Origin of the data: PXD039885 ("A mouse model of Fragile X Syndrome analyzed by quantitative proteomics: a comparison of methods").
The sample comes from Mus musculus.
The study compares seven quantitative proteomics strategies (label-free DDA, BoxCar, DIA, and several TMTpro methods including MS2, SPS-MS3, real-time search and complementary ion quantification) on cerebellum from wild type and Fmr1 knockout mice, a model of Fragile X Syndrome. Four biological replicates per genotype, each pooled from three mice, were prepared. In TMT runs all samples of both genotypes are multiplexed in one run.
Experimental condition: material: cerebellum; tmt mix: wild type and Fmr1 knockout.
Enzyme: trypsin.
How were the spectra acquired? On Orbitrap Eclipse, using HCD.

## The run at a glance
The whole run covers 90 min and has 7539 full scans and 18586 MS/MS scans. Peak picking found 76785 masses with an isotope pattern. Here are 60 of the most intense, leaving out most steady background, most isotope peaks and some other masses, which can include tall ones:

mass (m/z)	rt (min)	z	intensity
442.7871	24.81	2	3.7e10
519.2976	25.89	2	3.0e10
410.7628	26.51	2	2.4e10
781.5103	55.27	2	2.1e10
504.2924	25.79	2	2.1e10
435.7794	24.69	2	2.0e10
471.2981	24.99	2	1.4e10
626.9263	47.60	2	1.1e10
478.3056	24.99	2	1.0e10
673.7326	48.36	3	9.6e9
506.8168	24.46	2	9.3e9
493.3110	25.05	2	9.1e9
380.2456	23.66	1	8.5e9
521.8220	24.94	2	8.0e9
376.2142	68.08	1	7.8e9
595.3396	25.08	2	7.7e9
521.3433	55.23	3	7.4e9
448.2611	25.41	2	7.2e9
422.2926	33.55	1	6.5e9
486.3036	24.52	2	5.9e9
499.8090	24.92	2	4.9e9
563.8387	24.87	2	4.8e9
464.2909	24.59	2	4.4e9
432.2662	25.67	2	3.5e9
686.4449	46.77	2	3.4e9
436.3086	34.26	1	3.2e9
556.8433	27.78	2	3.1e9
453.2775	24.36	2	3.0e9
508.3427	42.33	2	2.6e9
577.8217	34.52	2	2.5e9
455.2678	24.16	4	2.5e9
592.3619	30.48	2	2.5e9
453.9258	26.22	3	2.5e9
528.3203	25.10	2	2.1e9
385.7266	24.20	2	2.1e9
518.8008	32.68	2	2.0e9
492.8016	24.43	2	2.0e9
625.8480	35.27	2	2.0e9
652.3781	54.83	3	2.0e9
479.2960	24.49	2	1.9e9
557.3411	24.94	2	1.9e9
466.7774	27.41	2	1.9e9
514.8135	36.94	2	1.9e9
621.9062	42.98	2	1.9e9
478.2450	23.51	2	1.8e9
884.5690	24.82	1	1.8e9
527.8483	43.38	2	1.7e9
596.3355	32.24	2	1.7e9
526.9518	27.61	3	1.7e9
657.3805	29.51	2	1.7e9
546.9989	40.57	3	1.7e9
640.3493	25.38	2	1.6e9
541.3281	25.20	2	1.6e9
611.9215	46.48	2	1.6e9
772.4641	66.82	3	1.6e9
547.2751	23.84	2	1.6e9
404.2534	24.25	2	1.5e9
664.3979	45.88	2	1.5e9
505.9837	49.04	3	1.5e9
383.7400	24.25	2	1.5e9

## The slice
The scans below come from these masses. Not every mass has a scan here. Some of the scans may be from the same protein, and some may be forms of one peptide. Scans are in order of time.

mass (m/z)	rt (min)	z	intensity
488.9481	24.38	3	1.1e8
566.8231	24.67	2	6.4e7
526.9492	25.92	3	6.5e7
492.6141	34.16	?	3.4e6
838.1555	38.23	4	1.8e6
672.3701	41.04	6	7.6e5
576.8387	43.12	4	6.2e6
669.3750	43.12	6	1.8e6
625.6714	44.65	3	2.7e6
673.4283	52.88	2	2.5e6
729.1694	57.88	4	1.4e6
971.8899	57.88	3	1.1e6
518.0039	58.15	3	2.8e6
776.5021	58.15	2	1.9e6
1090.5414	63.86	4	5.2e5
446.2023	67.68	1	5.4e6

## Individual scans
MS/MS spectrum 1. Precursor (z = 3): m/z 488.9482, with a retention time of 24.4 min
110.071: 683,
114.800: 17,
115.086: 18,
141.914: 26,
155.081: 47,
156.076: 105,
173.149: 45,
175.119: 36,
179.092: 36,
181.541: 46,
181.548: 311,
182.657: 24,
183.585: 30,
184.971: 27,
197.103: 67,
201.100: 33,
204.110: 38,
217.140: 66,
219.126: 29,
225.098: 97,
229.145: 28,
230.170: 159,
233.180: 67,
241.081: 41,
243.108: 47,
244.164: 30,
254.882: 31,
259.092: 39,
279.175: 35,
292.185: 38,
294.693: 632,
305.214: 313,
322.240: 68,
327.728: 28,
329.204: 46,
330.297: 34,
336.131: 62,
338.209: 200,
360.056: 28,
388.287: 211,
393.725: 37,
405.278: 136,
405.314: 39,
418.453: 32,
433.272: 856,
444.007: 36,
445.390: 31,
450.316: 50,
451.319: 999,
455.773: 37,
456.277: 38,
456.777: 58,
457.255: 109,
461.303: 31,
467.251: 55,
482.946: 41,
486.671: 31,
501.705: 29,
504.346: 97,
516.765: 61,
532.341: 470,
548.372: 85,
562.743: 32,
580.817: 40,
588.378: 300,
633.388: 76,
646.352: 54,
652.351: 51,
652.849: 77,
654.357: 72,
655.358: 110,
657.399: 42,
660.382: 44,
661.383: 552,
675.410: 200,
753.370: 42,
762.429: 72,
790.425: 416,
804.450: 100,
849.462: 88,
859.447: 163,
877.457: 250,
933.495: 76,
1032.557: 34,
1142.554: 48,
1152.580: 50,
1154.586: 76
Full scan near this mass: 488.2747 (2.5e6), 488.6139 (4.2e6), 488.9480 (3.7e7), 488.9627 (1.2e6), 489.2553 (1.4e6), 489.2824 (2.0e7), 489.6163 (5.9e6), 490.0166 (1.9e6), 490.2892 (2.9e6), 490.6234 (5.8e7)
ID: (+304.21)-QVEESHK(+304.21), probability 99%
Protein: Noelin (Olfm1, O88998)
What each peak is: 451.319 = y1, 588.378 = y2, 294.693 = y2++, 675.410 = y3, 338.209 = y3++, 804.450 = y4, 933.495 = y5, 467.251 = y5++, 1032.557 = y6, 433.272 = b1, 532.341 = b2, 661.383 = b3, 790.425 = b4, 877.457 = b5, 657.399 = y3-H2O, 329.204 = y3-H2O++, 393.725 = y4-H2O++, 859.447 = b5-H2O, 405.278 = a1, 504.346 = a2, 633.388 = a3, 762.429 = a4, 849.462 = a5, 482.946 = p-H2O+++, 197.103 = internal SH-CO, 225.098 = internal SH, 241.081 = internal EE-H2O, 259.092 = internal EE, 110.071 = H immonium, 305.214 = whole tag

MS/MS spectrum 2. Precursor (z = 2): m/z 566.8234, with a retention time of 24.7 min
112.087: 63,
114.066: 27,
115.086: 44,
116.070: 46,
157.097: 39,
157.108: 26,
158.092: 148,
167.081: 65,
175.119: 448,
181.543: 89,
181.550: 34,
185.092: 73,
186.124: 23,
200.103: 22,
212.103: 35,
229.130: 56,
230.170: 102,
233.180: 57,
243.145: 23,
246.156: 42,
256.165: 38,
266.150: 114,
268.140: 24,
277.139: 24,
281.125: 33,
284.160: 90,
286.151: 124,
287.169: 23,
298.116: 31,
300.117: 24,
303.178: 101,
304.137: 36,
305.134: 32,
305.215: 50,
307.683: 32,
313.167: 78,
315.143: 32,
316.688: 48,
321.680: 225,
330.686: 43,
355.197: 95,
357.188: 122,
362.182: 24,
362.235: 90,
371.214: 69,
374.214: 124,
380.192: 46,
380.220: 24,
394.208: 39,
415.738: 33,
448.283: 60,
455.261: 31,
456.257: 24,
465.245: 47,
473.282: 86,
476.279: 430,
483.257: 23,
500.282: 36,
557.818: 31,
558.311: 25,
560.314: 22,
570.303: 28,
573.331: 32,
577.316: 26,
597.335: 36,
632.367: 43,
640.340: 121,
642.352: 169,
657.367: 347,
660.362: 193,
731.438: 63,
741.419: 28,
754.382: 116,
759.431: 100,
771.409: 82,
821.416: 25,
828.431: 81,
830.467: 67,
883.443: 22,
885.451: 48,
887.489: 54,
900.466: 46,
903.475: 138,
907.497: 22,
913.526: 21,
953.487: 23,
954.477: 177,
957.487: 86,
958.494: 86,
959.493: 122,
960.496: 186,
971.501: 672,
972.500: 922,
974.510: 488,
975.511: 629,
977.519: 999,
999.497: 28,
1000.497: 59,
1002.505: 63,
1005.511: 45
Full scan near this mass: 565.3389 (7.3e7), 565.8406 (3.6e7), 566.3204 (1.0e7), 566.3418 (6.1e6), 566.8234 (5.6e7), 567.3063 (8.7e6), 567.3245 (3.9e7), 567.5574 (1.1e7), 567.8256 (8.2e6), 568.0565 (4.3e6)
ID: (+304.21)-GNPSVAGAR, probability 99%
Protein: MAP6 domain-containing protein 1 (Map6d1, Q14BB9)
What each peak is: 175.119 = y1, 246.156 = y2, 303.178 = y3, 374.214 = y4, 473.282 = y5, 560.314 = y6, 657.367 = y7, 771.409 = y8, 362.235 = b1, 476.279 = b2, 573.331 = b3, 660.362 = b4, 759.431 = b5, 830.467 = b6, 887.489 = b7, 157.108 = y1-H2O, 158.092 = y1-NH3, 229.130 = y2-NH3, 286.151 = y3-NH3, 357.188 = y4-NH3, 456.257 = y5-NH3, 640.340 = y7-NH3, 754.382 = y8-NH3, 642.352 = b4-H2O, 741.419 = b5-H2O, 448.283 = a2, 632.367 = a4, 731.438 = a5, 557.818 = p-H2O++, 558.311 = p-NH3++, 200.103 = internal AGA, 266.150 = internal PSV-H2O, 284.160 = internal PSV, 355.197 = internal PSVA, 483.257 = internal PSVAGA, 112.087 = R-NH3 immonium, 305.215 = whole tag

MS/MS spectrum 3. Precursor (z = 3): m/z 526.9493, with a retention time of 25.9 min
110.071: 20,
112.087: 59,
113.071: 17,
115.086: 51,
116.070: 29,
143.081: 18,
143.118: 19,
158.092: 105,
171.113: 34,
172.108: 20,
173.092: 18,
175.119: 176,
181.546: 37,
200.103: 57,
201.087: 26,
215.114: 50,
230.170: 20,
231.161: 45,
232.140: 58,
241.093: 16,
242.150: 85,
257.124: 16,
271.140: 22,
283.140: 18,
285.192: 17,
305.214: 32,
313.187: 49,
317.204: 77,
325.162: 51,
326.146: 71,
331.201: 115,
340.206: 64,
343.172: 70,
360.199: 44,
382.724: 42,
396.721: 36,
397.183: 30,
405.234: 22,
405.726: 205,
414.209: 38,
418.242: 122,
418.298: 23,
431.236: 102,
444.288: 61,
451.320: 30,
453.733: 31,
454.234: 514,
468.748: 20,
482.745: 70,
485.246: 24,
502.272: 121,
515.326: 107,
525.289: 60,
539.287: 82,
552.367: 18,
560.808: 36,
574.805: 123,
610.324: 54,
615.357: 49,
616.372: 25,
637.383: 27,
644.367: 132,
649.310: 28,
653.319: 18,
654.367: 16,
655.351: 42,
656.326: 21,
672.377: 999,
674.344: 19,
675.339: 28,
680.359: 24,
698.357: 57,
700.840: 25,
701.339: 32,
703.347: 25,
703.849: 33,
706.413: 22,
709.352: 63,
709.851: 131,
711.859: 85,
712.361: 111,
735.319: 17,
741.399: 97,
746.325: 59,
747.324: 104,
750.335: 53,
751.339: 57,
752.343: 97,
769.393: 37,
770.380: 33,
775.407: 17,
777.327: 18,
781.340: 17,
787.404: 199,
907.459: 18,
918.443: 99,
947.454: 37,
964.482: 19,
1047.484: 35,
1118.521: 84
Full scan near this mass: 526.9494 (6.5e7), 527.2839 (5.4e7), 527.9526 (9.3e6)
ID: (+304.21)-RAEMN(+0.98)GLAAQGR, probability 99%
Protein: Fructose-bisphosphate aldolase C (Aldoc, P05063)
What each peak is: 175.119 = y1, 232.140 = y2, 360.199 = y3, 431.236 = y4, 502.272 = y5, 615.357 = y6, 672.377 = y7, 787.404 = y8, 918.443 = y9, 1047.484 = y10, 1118.521 = y11, 231.161 = b1++, 331.201 = b3++, 396.721 = b4++, 907.459 = b5, 454.234 = b5++, 964.482 = b6, 482.745 = b6++, 539.287 = b7++, 574.805 = b8++, 610.324 = b9++, 158.092 = y1-NH3, 215.114 = y2-NH3, 343.172 = y3-NH3, 414.209 = y4-NH3, 485.246 = y5-NH3, 655.351 = y7-NH3, 770.380 = y8-NH3, 515.326 = b2-NH3, 644.367 = b3-NH3, 775.407 = b4-NH3, 947.454 = b6-NH3, 115.086 = internal AA-CO, 143.081 = internal AA, 143.118 = internal GL-CO, 171.113 = internal GL, 172.108 = internal AQ-CO, 173.092 = internal AE-CO, 200.103 = internal AQ, 201.087 = internal AE, 242.150 = internal GLA, 257.124 = internal AQG, 271.140 = internal AAQ, 313.187 = internal GLAA, 112.087 = R-NH3 immonium, 305.214 = whole tag

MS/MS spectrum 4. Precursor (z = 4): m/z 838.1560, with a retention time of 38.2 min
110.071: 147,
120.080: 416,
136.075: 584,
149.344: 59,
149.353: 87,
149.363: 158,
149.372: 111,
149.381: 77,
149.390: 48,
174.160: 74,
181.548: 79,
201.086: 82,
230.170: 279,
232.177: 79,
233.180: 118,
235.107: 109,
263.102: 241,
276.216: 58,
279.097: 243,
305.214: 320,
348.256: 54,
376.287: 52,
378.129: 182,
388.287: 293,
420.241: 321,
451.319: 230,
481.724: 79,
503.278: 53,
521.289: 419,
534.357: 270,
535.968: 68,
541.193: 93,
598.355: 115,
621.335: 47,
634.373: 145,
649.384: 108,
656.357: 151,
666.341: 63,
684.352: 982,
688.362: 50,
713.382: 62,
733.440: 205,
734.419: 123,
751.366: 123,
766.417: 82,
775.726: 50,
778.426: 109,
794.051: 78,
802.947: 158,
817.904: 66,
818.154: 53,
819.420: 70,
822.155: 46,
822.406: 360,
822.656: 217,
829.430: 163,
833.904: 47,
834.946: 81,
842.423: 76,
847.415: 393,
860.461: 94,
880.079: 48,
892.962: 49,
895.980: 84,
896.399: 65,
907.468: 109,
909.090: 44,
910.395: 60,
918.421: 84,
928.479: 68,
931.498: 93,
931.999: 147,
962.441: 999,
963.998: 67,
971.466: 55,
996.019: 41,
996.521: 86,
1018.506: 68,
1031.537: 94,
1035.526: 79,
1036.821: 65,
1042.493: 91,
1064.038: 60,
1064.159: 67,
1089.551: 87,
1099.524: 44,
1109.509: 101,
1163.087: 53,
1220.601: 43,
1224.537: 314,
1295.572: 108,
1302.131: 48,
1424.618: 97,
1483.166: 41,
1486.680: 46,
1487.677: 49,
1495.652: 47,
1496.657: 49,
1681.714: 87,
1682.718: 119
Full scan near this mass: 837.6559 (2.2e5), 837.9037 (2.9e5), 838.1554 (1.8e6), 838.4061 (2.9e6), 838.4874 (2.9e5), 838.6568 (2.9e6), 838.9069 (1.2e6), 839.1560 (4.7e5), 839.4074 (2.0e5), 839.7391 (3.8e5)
ID: (+304.21)-DTYYDFDAEAADHK(+304.21)QEEDM(+15.99)K(+304.21), probability 99%
Protein: Transcription elongation factor SPT6 (Supt6h, Q62383)
What each peak is: 451.319 = y1, 598.355 = y2, 713.382 = y3, 842.423 = y4, 971.466 = y5, 1099.524 = y6, 766.417 = y7++, 834.946 = y8++, 420.241 = b1, 521.289 = b2, 684.352 = b3, 847.415 = b4, 962.441 = b5, 1109.509 = b6, 1224.537 = b7, 1295.572 = b8, 1424.618 = b9, 1495.652 = b10, 1681.714 = b12, 534.357 = y2-CH4SO, 649.384 = y3-CH4SO, 778.426 = y4-CH4SO, 907.468 = y5-CH4SO, 1035.526 = y6-CH4SO, 734.419 = y7-CH4SO++, 802.947 = y8-CH4SO++, 503.278 = b2-H2O, 666.341 = b3-H2O, 656.357 = a3, 819.420 = a4, 822.155 = p-CH4SO++++, 833.904 = p-NH3++++, 201.086 = internal AE, 235.107 = internal DF-CO, 263.102 = internal DF, 279.097 = internal YD, 378.129 = internal DFD, 541.193 = internal YDFD, 110.071 = H immonium, 120.080 = F immonium, 136.075 = Y immonium, 305.214 = whole tag, 1496.657 = b10 13C, 1682.718 = b12 13C

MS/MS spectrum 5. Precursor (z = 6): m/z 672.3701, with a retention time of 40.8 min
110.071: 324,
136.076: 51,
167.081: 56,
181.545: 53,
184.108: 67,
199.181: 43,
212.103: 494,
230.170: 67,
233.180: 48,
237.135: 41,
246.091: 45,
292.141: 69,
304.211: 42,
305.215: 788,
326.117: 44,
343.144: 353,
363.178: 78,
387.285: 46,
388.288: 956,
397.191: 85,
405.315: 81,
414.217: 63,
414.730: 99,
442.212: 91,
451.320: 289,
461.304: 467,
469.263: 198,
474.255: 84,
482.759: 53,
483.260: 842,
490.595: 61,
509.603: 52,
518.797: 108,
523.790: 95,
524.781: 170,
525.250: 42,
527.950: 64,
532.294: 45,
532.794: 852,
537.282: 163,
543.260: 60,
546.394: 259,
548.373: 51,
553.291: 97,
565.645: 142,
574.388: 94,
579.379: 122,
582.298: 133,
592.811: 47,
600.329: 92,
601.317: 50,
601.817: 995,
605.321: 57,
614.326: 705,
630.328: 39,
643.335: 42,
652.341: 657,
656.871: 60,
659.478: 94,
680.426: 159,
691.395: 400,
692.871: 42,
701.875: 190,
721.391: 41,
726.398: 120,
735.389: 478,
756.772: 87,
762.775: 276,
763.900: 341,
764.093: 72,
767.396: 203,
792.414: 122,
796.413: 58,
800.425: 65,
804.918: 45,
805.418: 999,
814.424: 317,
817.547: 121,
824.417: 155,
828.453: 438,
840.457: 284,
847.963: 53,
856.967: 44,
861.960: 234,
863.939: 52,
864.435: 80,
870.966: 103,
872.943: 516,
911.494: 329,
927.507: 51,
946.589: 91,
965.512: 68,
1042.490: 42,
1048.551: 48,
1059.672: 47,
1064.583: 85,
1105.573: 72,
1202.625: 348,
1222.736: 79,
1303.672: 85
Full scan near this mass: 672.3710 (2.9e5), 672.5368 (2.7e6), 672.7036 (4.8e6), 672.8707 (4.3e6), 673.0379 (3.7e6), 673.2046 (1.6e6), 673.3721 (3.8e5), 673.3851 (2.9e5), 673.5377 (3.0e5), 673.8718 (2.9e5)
ID: (+304.21)-ALSDHHVYLEGTLLK(+304.21)PN(+0.98)M(+15.99)VTPGHAC(+57.02)PIK(+304.21) selected as M+1, probability 70% / (+304.21)-ALSDHHVYLEGTLLK(+304.21)PNM(+15.99)VTPGHAC(+57.02)PIK(+304.21) selected as M+2, probability 10% / something unlisted, probability 20%
Protein: Fructose-bisphosphate aldolase C (Aldoc, P05063), if the peptide is right
What each peak is (best match): 451.320 = y1, 691.395 = b4, 828.453 = b5, 414.730 = b5++, 965.512 = b6, 483.260 = b6++, 1064.583 = b7, 532.794 = b7++, 614.326 = b8++, 735.389 = b10++, 490.595 = b10+++, 763.900 = b11++, 509.603 = b11+++, 814.424 = b12++, 870.966 = b13++, 927.507 = b14++, 762.775 = b15+++, 546.394 = y2-H2O, 474.255 = b6-H2O++, 523.790 = b7-H2O++, 605.321 = b8-H2O++, 805.418 = b12-H2O++, 861.960 = b13-H2O++, 548.373 = a3, 292.141 = internal PGH, 363.178 = internal PGHA, 442.212 = internal AC(+57.02)PI, 659.478 = internal LLK(+304.21), 110.071 = H immonium, 136.076 = Y immonium, 305.215 = whole tag

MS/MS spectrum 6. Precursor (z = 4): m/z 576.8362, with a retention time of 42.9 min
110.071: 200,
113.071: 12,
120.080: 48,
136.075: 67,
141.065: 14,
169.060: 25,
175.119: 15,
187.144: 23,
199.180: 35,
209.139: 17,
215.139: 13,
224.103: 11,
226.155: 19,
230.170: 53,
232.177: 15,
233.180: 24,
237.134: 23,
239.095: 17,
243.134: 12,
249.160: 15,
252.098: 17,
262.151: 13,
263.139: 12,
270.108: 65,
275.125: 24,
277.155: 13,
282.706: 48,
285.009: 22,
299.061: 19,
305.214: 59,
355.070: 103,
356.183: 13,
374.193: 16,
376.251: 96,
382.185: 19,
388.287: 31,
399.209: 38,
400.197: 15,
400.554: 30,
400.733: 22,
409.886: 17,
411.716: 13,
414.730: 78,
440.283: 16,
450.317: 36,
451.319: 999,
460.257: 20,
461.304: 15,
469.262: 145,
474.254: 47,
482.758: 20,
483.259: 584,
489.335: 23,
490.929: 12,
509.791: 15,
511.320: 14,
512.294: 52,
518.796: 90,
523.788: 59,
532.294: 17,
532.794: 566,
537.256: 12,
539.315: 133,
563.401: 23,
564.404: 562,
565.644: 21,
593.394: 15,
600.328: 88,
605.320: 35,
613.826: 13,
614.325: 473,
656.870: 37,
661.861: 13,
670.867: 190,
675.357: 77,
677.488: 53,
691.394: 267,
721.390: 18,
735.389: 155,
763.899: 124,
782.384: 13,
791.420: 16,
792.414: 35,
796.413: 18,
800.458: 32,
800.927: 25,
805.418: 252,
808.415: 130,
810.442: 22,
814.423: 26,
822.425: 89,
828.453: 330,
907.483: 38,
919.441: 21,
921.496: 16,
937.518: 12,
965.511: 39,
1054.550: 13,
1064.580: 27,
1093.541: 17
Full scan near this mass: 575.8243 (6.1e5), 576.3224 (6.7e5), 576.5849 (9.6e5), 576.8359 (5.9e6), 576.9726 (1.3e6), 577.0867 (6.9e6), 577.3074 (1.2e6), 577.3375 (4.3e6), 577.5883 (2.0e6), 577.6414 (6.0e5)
ID: (+304.21)-ALSDHHVYLEGTLLK(+304.21), probability 99%
Protein: Fructose-bisphosphate aldolase C (Aldoc, P05063) (or a close relative)
What each peak is: 451.319 = y1, 564.404 = y2, 282.706 = y2++, 677.488 = y3, 376.251 = b1, 489.335 = b2, 691.394 = b4, 828.453 = b5, 414.730 = b5++, 965.511 = b6, 483.259 = b6++, 1064.580 = b7, 532.794 = b7++, 614.325 = b8++, 409.886 = b8+++, 670.867 = b9++, 735.389 = b10++, 763.899 = b11++, 814.423 = b12++, 810.442 = b5-H2O, 474.254 = b6-H2O++, 523.788 = b7-H2O++, 605.320 = b8-H2O++, 661.861 = b9-H2O++, 805.418 = b12-H2O++, 800.458 = a5, 937.518 = a6, 187.144 = internal TL-CO, 209.139 = internal HV-CO, 215.139 = internal TL, 237.134 = internal HV, 243.134 = internal LE, 249.160 = internal YL-CO, 263.139 = internal VY, 275.125 = internal HH, 277.155 = internal YL, 374.193 = internal HHV, 400.197 = internal HVY, 537.256 = internal HHVY, 110.071 = H immonium, 136.075 = Y immonium, 305.214 = whole tag

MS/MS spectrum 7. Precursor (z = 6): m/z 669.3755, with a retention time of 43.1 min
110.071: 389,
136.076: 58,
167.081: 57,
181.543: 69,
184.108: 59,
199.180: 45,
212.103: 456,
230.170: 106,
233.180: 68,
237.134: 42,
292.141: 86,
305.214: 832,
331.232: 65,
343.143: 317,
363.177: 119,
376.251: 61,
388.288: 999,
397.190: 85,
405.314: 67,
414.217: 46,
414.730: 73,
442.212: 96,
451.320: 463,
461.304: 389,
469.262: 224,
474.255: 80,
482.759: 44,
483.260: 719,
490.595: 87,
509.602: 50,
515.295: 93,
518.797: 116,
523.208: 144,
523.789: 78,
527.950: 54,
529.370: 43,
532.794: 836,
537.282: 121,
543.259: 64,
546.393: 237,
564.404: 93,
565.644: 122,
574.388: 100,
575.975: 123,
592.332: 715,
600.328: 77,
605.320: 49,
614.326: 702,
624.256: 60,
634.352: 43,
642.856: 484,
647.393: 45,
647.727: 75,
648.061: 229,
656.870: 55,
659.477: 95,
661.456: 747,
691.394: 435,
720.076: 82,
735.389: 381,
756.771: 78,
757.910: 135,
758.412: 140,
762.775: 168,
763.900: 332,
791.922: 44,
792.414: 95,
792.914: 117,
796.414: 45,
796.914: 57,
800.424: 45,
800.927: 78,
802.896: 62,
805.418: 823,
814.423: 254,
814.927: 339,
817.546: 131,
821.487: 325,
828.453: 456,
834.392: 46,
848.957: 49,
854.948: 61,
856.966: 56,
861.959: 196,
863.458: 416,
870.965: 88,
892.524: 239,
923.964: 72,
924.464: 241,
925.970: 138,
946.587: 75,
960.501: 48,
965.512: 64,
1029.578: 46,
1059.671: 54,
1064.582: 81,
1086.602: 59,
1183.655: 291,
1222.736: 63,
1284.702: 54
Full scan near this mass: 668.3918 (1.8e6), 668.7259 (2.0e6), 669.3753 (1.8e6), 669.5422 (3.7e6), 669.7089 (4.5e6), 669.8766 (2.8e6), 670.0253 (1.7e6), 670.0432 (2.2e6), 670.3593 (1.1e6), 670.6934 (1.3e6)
Against scan 6, the neutral mass is about 1706.89 Da heavier. Shared peaks include that scan's b7, b7++, b8++, b10++, b11++, b12++, y1 and y2.
ID: (+304.21)-ALSDHHVYLEGTLLK(+304.21)PNMVTPGHAC(+57.02)PIK(+304.21), probability 99%
Protein: Fructose-bisphosphate aldolase C (Aldoc, P05063)
What each peak is: 451.320 = y1, 564.404 = y2, 661.456 = y3, 331.232 = y3++, 821.487 = y4, 892.524 = y5, 1029.578 = y6, 515.295 = y6++, 1086.602 = y7, 1183.655 = y8, 592.332 = y8++, 1284.702 = y9, 642.856 = y9++, 757.910 = y11++, 814.927 = y12++, 863.458 = y13++, 575.975 = y13+++, 720.076 = y14+++, 376.251 = b1, 691.394 = b4, 828.453 = b5, 414.730 = b5++, 965.512 = b6, 483.260 = b6++, 1064.582 = b7, 532.794 = b7++, 614.326 = b8++, 735.389 = b10++, 490.595 = b10+++, 763.900 = b11++, 509.602 = b11+++, 814.423 = b12++, 870.965 = b13++, 762.775 = b15+++, 546.393 = y2-H2O, 854.948 = y13-NH3++, 474.255 = b6-H2O++, 523.789 = b7-H2O++, 605.320 = b8-H2O++, 805.418 = b12-H2O++, 861.959 = b13-H2O++, 184.108 = internal PN-CO, 212.103 = internal PN, 237.134 = internal HV, 292.141 = internal PGH, 343.143 = internal PNM, 363.177 = internal PGHA, 442.212 = internal PNMV, 523.208 = internal PGHAC(+57.02), 543.259 = internal PNMVT, 659.477 = internal LLK(+304.21), 110.071 = H immonium, 136.076 = Y immonium, 305.214 = whole tag, 758.412 = y11++ 13C

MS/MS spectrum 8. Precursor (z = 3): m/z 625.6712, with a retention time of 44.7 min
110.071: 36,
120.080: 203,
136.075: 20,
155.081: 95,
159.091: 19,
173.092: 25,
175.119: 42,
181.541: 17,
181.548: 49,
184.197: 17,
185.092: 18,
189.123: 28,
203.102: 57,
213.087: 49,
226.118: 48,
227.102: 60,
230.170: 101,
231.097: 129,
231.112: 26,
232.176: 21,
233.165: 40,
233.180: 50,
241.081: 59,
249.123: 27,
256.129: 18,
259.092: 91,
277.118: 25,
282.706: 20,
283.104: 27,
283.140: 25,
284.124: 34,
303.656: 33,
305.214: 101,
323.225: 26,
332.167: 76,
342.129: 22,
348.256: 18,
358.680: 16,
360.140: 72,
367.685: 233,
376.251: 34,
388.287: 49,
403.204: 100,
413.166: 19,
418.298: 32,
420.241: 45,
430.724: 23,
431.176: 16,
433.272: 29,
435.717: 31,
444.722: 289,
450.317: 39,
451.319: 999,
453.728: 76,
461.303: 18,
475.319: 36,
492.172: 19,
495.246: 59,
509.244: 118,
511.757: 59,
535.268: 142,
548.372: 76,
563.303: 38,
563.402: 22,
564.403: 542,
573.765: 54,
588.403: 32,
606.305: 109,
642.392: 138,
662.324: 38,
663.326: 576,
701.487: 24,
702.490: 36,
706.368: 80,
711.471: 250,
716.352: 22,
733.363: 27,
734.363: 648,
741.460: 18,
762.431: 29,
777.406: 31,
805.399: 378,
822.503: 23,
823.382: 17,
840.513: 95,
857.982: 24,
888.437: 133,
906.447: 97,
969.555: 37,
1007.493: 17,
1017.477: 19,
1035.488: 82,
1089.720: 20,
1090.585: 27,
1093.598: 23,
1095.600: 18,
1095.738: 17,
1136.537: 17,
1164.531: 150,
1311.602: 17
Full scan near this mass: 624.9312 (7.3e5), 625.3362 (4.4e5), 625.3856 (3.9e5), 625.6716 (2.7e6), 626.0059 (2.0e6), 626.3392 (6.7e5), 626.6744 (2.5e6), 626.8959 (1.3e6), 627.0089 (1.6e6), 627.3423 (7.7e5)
ID: (+304.21)-DN(+0.98)AGAATEEFIK(+304.21), probability 99%
Protein: Fructose-bisphosphate aldolase C (Aldoc, P05063)
What each peak is: 451.319 = y1, 564.403 = y2, 282.706 = y2++, 711.471 = y3, 840.513 = y4, 969.555 = y5, 420.241 = b1, 535.268 = b2, 606.305 = b3, 663.326 = b4, 734.363 = b5, 805.399 = b6, 906.447 = b7, 1035.488 = b8, 1164.531 = b9, 1311.602 = b10, 822.503 = y4-H2O, 716.352 = b5-H2O, 888.437 = b7-H2O, 1017.477 = b8-H2O, 706.368 = a5, 777.406 = a6, 1007.493 = a8, 1136.537 = a9, 155.081 = internal AT-H2O, 173.092 = internal AT, 203.102 = internal TE-CO, 213.087 = internal TE-H2O, 231.097 = internal TE, 241.081 = internal EE-H2O, 249.123 = internal EF-CO, 259.092 = internal EE, 277.118 = internal EF, 342.129 = internal TEE-H2O, 360.140 = internal TEE, 431.176 = internal ATEE, 120.080 = F immonium, 305.214 = whole tag

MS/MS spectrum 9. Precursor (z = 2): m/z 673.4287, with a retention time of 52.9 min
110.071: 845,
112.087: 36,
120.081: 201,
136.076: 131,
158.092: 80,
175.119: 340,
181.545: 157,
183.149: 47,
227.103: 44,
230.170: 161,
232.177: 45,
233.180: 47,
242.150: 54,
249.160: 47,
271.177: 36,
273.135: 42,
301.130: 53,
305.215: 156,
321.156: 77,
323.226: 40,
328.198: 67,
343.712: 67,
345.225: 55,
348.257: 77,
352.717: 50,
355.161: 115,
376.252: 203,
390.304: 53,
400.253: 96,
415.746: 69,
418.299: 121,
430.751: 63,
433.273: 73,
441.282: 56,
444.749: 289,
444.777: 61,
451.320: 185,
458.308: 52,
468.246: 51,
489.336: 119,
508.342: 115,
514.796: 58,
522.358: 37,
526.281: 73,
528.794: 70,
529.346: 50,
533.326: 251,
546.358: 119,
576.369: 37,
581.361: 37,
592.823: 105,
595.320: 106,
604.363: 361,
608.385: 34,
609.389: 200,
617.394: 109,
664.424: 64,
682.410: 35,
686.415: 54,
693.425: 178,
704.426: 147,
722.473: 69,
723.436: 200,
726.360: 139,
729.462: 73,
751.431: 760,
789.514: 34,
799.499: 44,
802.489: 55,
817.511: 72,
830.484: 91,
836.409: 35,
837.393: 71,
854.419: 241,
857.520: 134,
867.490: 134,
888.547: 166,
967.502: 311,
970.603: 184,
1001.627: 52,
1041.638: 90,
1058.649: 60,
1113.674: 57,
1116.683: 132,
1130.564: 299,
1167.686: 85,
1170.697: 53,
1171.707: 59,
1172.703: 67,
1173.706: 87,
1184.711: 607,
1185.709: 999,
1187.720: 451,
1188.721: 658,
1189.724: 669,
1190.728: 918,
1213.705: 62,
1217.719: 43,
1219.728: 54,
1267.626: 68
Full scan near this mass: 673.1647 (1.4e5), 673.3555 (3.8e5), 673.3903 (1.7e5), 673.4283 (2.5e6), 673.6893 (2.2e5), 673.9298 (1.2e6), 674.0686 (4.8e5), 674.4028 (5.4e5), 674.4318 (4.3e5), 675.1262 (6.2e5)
ID: (+304.21)-ALQSLALGLR, probability 99%
Protein: Ras GTPase-activating-like protein IQGAP1 (Iqgap1, Q9JKF1)
What each peak is: 175.119 = y1, 345.225 = y3, 458.308 = y4, 529.346 = y5, 729.462 = y7, 857.520 = y8, 970.603 = y9, 376.252 = b1, 489.336 = b2, 617.394 = b3, 704.426 = b4, 817.511 = b5, 888.547 = b6, 1001.627 = b7, 1058.649 = b8, 158.092 = y1-NH3, 271.177 = y2-NH3, 328.198 = y3-NH3, 441.282 = y4-NH3, 686.415 = b4-H2O, 799.499 = b5-H2O, 348.257 = a1, 789.514 = a5, 664.424 = p-H2O++, 112.087 = R-NH3 immonium, 305.215 = whole tag
Looks chimeric with: (+304.21)-IDAFHYIQMGTVYR (3+, m/z 673.36): 533.326 = b2, 595.320 = y5, 604.363 = b3, 726.360 = y6, 751.431 = b4, 854.419 = y7, 967.502 = y8, 1130.564 = y9, 1267.626 = y10

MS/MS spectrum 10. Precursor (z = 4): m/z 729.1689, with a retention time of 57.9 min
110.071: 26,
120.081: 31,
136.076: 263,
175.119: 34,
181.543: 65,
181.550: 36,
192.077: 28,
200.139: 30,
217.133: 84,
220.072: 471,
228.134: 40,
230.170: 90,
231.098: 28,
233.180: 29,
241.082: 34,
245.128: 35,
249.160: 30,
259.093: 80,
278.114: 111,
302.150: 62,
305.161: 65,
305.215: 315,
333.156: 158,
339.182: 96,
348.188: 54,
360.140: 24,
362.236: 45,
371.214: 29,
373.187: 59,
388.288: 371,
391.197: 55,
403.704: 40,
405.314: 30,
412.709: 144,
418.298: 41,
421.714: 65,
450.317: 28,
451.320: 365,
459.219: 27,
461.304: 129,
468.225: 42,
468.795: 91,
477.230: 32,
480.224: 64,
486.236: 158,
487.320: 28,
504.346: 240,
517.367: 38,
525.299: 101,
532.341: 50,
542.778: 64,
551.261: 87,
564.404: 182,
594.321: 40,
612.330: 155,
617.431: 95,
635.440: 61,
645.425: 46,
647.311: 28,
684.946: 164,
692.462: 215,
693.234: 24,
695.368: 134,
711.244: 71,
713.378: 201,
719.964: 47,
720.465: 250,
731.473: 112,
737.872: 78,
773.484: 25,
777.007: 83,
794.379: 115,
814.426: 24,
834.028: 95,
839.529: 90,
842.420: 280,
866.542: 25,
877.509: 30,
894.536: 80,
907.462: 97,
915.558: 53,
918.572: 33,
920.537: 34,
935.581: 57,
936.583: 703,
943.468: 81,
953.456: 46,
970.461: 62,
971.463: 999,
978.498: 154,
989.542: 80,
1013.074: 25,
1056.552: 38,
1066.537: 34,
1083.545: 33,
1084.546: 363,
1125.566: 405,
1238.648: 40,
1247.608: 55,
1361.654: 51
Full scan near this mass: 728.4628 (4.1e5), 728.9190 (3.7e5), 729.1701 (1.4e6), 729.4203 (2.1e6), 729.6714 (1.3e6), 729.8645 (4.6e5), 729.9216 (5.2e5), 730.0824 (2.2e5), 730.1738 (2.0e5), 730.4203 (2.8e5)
ID: (+304.21)-GYSTEEIYNLAK(+304.21)PFGALK(+304.21), probability 99%
Protein: Zinc finger protein 638 (Znf638, Q61464)
What each peak is: 451.320 = y1, 564.404 = y2, 635.440 = y3, 692.462 = y4, 839.529 = y5, 936.583 = y6, 468.795 = y6++, 684.946 = y7++, 720.465 = y8++, 777.007 = y9++, 834.028 = y10++, 915.558 = y11++, 362.236 = b1, 525.299 = b2, 612.330 = b3, 713.378 = b4, 842.420 = b5, 971.463 = b6, 1084.546 = b7, 1247.608 = b8, 1361.654 = b9, 989.542 = b12++, 617.431 = y3-H2O, 594.321 = b3-H2O, 695.368 = b4-H2O, 953.456 = b6-H2O, 1066.537 = b7-H2O, 814.426 = a5, 943.468 = a6, 1056.552 = a7, 200.139 = internal NL-CO, 217.133 = internal PF-CO, 228.134 = internal NL, 231.098 = internal TE, 241.082 = internal EE-H2O, 245.128 = internal PF, 259.093 = internal EE, 278.114 = internal YN, 302.150 = internal PFG, 360.140 = internal TEE, 373.187 = internal PFGA, 391.197 = internal IYN, 504.346 = internal AK(+304.21), 731.473 = internal NLAK(+304.21), 120.081 = F immonium, 136.076 = Y immonium, 305.215 = whole tag

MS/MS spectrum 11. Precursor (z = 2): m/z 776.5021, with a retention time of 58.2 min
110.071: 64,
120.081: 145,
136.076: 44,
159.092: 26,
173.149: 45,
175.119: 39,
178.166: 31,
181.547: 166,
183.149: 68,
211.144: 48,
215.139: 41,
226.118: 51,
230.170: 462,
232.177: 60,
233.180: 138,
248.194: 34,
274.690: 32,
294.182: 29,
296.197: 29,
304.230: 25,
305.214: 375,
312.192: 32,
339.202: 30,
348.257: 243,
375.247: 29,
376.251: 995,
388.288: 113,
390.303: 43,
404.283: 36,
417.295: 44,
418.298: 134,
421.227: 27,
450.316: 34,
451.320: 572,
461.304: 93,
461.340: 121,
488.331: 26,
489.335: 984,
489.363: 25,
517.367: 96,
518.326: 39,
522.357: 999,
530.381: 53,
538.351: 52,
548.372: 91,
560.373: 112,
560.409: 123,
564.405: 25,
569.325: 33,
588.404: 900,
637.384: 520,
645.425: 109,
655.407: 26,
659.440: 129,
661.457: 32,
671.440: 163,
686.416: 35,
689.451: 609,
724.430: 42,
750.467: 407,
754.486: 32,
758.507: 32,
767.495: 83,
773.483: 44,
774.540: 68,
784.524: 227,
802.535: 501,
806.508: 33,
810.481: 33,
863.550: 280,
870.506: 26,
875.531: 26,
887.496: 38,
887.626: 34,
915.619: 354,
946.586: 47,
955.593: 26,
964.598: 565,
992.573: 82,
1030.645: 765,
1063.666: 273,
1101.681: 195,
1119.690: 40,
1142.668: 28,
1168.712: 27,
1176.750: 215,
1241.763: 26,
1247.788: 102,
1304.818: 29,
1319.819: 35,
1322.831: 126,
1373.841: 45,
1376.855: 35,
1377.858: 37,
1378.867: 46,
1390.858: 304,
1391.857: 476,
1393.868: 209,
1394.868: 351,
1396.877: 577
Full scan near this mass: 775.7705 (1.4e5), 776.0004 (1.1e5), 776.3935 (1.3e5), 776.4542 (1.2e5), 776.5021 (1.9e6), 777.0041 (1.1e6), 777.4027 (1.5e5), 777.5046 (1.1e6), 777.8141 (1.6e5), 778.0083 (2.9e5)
ID: (+304.21)-ALVTLLDAK(+304.21), probability 99%
Protein: Protein phosphatase 1F (Ppm1f, Q8CGA0)
What each peak is: 451.320 = y1, 522.357 = y2, 637.384 = y3, 750.467 = y4, 863.550 = y5, 964.598 = y6, 1063.666 = y7, 1176.750 = y8, 376.251 = b1, 489.335 = b2, 588.404 = b3, 689.451 = b4, 802.535 = b5, 915.619 = b6, 1030.645 = b7, 1101.681 = b8, 946.586 = y6-H2O, 671.440 = b4-H2O, 784.524 = b5-H2O, 348.257 = a1, 461.340 = a2, 560.409 = a3, 661.457 = a4, 774.540 = a5, 887.626 = a6, 767.495 = p-H2O++, 215.139 = internal TL, 305.214 = whole tag

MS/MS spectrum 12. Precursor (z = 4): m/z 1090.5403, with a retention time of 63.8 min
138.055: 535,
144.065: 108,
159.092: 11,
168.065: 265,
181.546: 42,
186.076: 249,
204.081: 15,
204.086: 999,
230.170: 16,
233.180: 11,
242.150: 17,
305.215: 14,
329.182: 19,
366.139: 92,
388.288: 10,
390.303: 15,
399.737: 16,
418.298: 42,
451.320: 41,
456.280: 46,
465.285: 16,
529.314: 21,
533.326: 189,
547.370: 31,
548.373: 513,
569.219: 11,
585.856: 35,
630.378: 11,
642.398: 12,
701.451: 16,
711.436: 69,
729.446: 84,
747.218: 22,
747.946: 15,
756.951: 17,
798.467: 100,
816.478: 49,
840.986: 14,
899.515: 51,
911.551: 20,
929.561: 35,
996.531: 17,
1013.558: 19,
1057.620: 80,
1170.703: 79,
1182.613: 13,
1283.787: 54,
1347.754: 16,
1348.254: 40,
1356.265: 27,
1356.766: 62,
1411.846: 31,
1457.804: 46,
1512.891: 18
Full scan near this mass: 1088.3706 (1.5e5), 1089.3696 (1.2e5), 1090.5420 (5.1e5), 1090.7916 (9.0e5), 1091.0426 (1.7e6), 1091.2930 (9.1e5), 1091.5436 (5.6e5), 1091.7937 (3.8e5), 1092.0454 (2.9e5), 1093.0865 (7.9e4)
ID: (+304.21)-LDPVSLQILQTWNTSYPK(+304.21), glycosylated (about 1648 Da of glycan, composition uncertain), probability 90%
Protein: Noelin (Olfm1, O88998)
What each peak is: 451.320 = y1, 548.373 = y2, 711.436 = y3, 798.467 = y4, 399.737 = y4++, 899.515 = y5, 1013.558 = y6, 418.298 = b1, 533.326 = b2, 630.378 = b3, 729.446 = b4, 816.478 = b5, 929.561 = b6, 1057.620 = b7, 1170.703 = b8, 1283.787 = b9, 1411.846 = b10, 1512.891 = b11, 996.531 = y6-NH3, 1182.613 = y7-NH3, 911.551 = b6-H2O, 390.303 = a1, 701.451 = a4, 138.055 = HexNAc fragment oxonium, 144.065 = HexNAc fragment oxonium, 168.065 = HexNAc-2H2O oxonium, 186.076 = HexNAc-H2O oxonium, 204.086 = HexNAc oxonium, 366.139 = HexHexNAc oxonium, 1356.265 = Y0++, 1457.804 = Y1++, 242.150 = internal LQ, 329.182 = internal SLQ, 456.280 = internal ILQT, 159.092 = W immonium, 305.215 = whole tag, 1356.766 = Y0++ 13C

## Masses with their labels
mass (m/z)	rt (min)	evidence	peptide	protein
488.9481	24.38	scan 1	(+304.21)-QVEESHK(+304.21)	Olfm1
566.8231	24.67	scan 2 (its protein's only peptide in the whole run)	(+304.21)-GNPSVAGAR	Map6d1 (rests on one peptide)
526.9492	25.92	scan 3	(+304.21)-RAEMN(+0.98)GLAAQGR	Aldoc
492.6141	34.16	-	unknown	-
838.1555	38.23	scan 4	(+304.21)-DTYYDFDAEAADHK(+304.21)QEEDM(+15.99)K(+304.21)	Supt6h
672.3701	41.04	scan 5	(+304.21)-ALSDHHVYLEGTLLK(+304.21)PN(+0.98)M(+15.99)VTPGHAC(+57.02)PIK(+304.21) selected as M+1 (uncertain)	Aldoc, if the peptide is right
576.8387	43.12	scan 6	(+304.21)-ALSDHHVYLEGTLLK(+304.21)	Aldoc (or a close relative)
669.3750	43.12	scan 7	(+304.21)-ALSDHHVYLEGTLLK(+304.21)PNMVTPGHAC(+57.02)PIK(+304.21)	Aldoc
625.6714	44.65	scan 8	(+304.21)-DN(+0.98)AGAATEEFIK(+304.21)	Aldoc
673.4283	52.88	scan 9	(+304.21)-ALQSLALGLR	Iqgap1
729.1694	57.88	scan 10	(+304.21)-GYSTEEIYNLAK(+304.21)PFGALK(+304.21)	Znf638
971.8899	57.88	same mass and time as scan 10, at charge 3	(+304.21)-GYSTEEIYNLAK(+304.21)PFGALK(+304.21)	Znf638
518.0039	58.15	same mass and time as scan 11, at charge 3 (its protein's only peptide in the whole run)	(+304.21)-ALVTLLDAK(+304.21)	Ppm1f (rests on one peptide)
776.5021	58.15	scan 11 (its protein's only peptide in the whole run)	(+304.21)-ALVTLLDAK(+304.21)	Ppm1f (rests on one peptide)
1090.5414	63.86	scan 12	(+304.21)-LDPVSLQILQTWNTSYPK(+304.21) with an N-glycan of about 1648 Da, composition not settled	Olfm1
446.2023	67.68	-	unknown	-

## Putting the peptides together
- Scans 1 and 12: 2 peptides of Noelin (Olfm1, O88998). These scans cover residues 138-144 and 382-399 of its 485 residues.
- Scans 3, 6, 7 and 8: 4 peptides of Fructose-bisphosphate aldolase C (Aldoc, P05063). These scans cover residues 216-243 and 319-342 of its 363 residues. 1 of the peptides could also come from a close relative. Scan 5 may belong here too.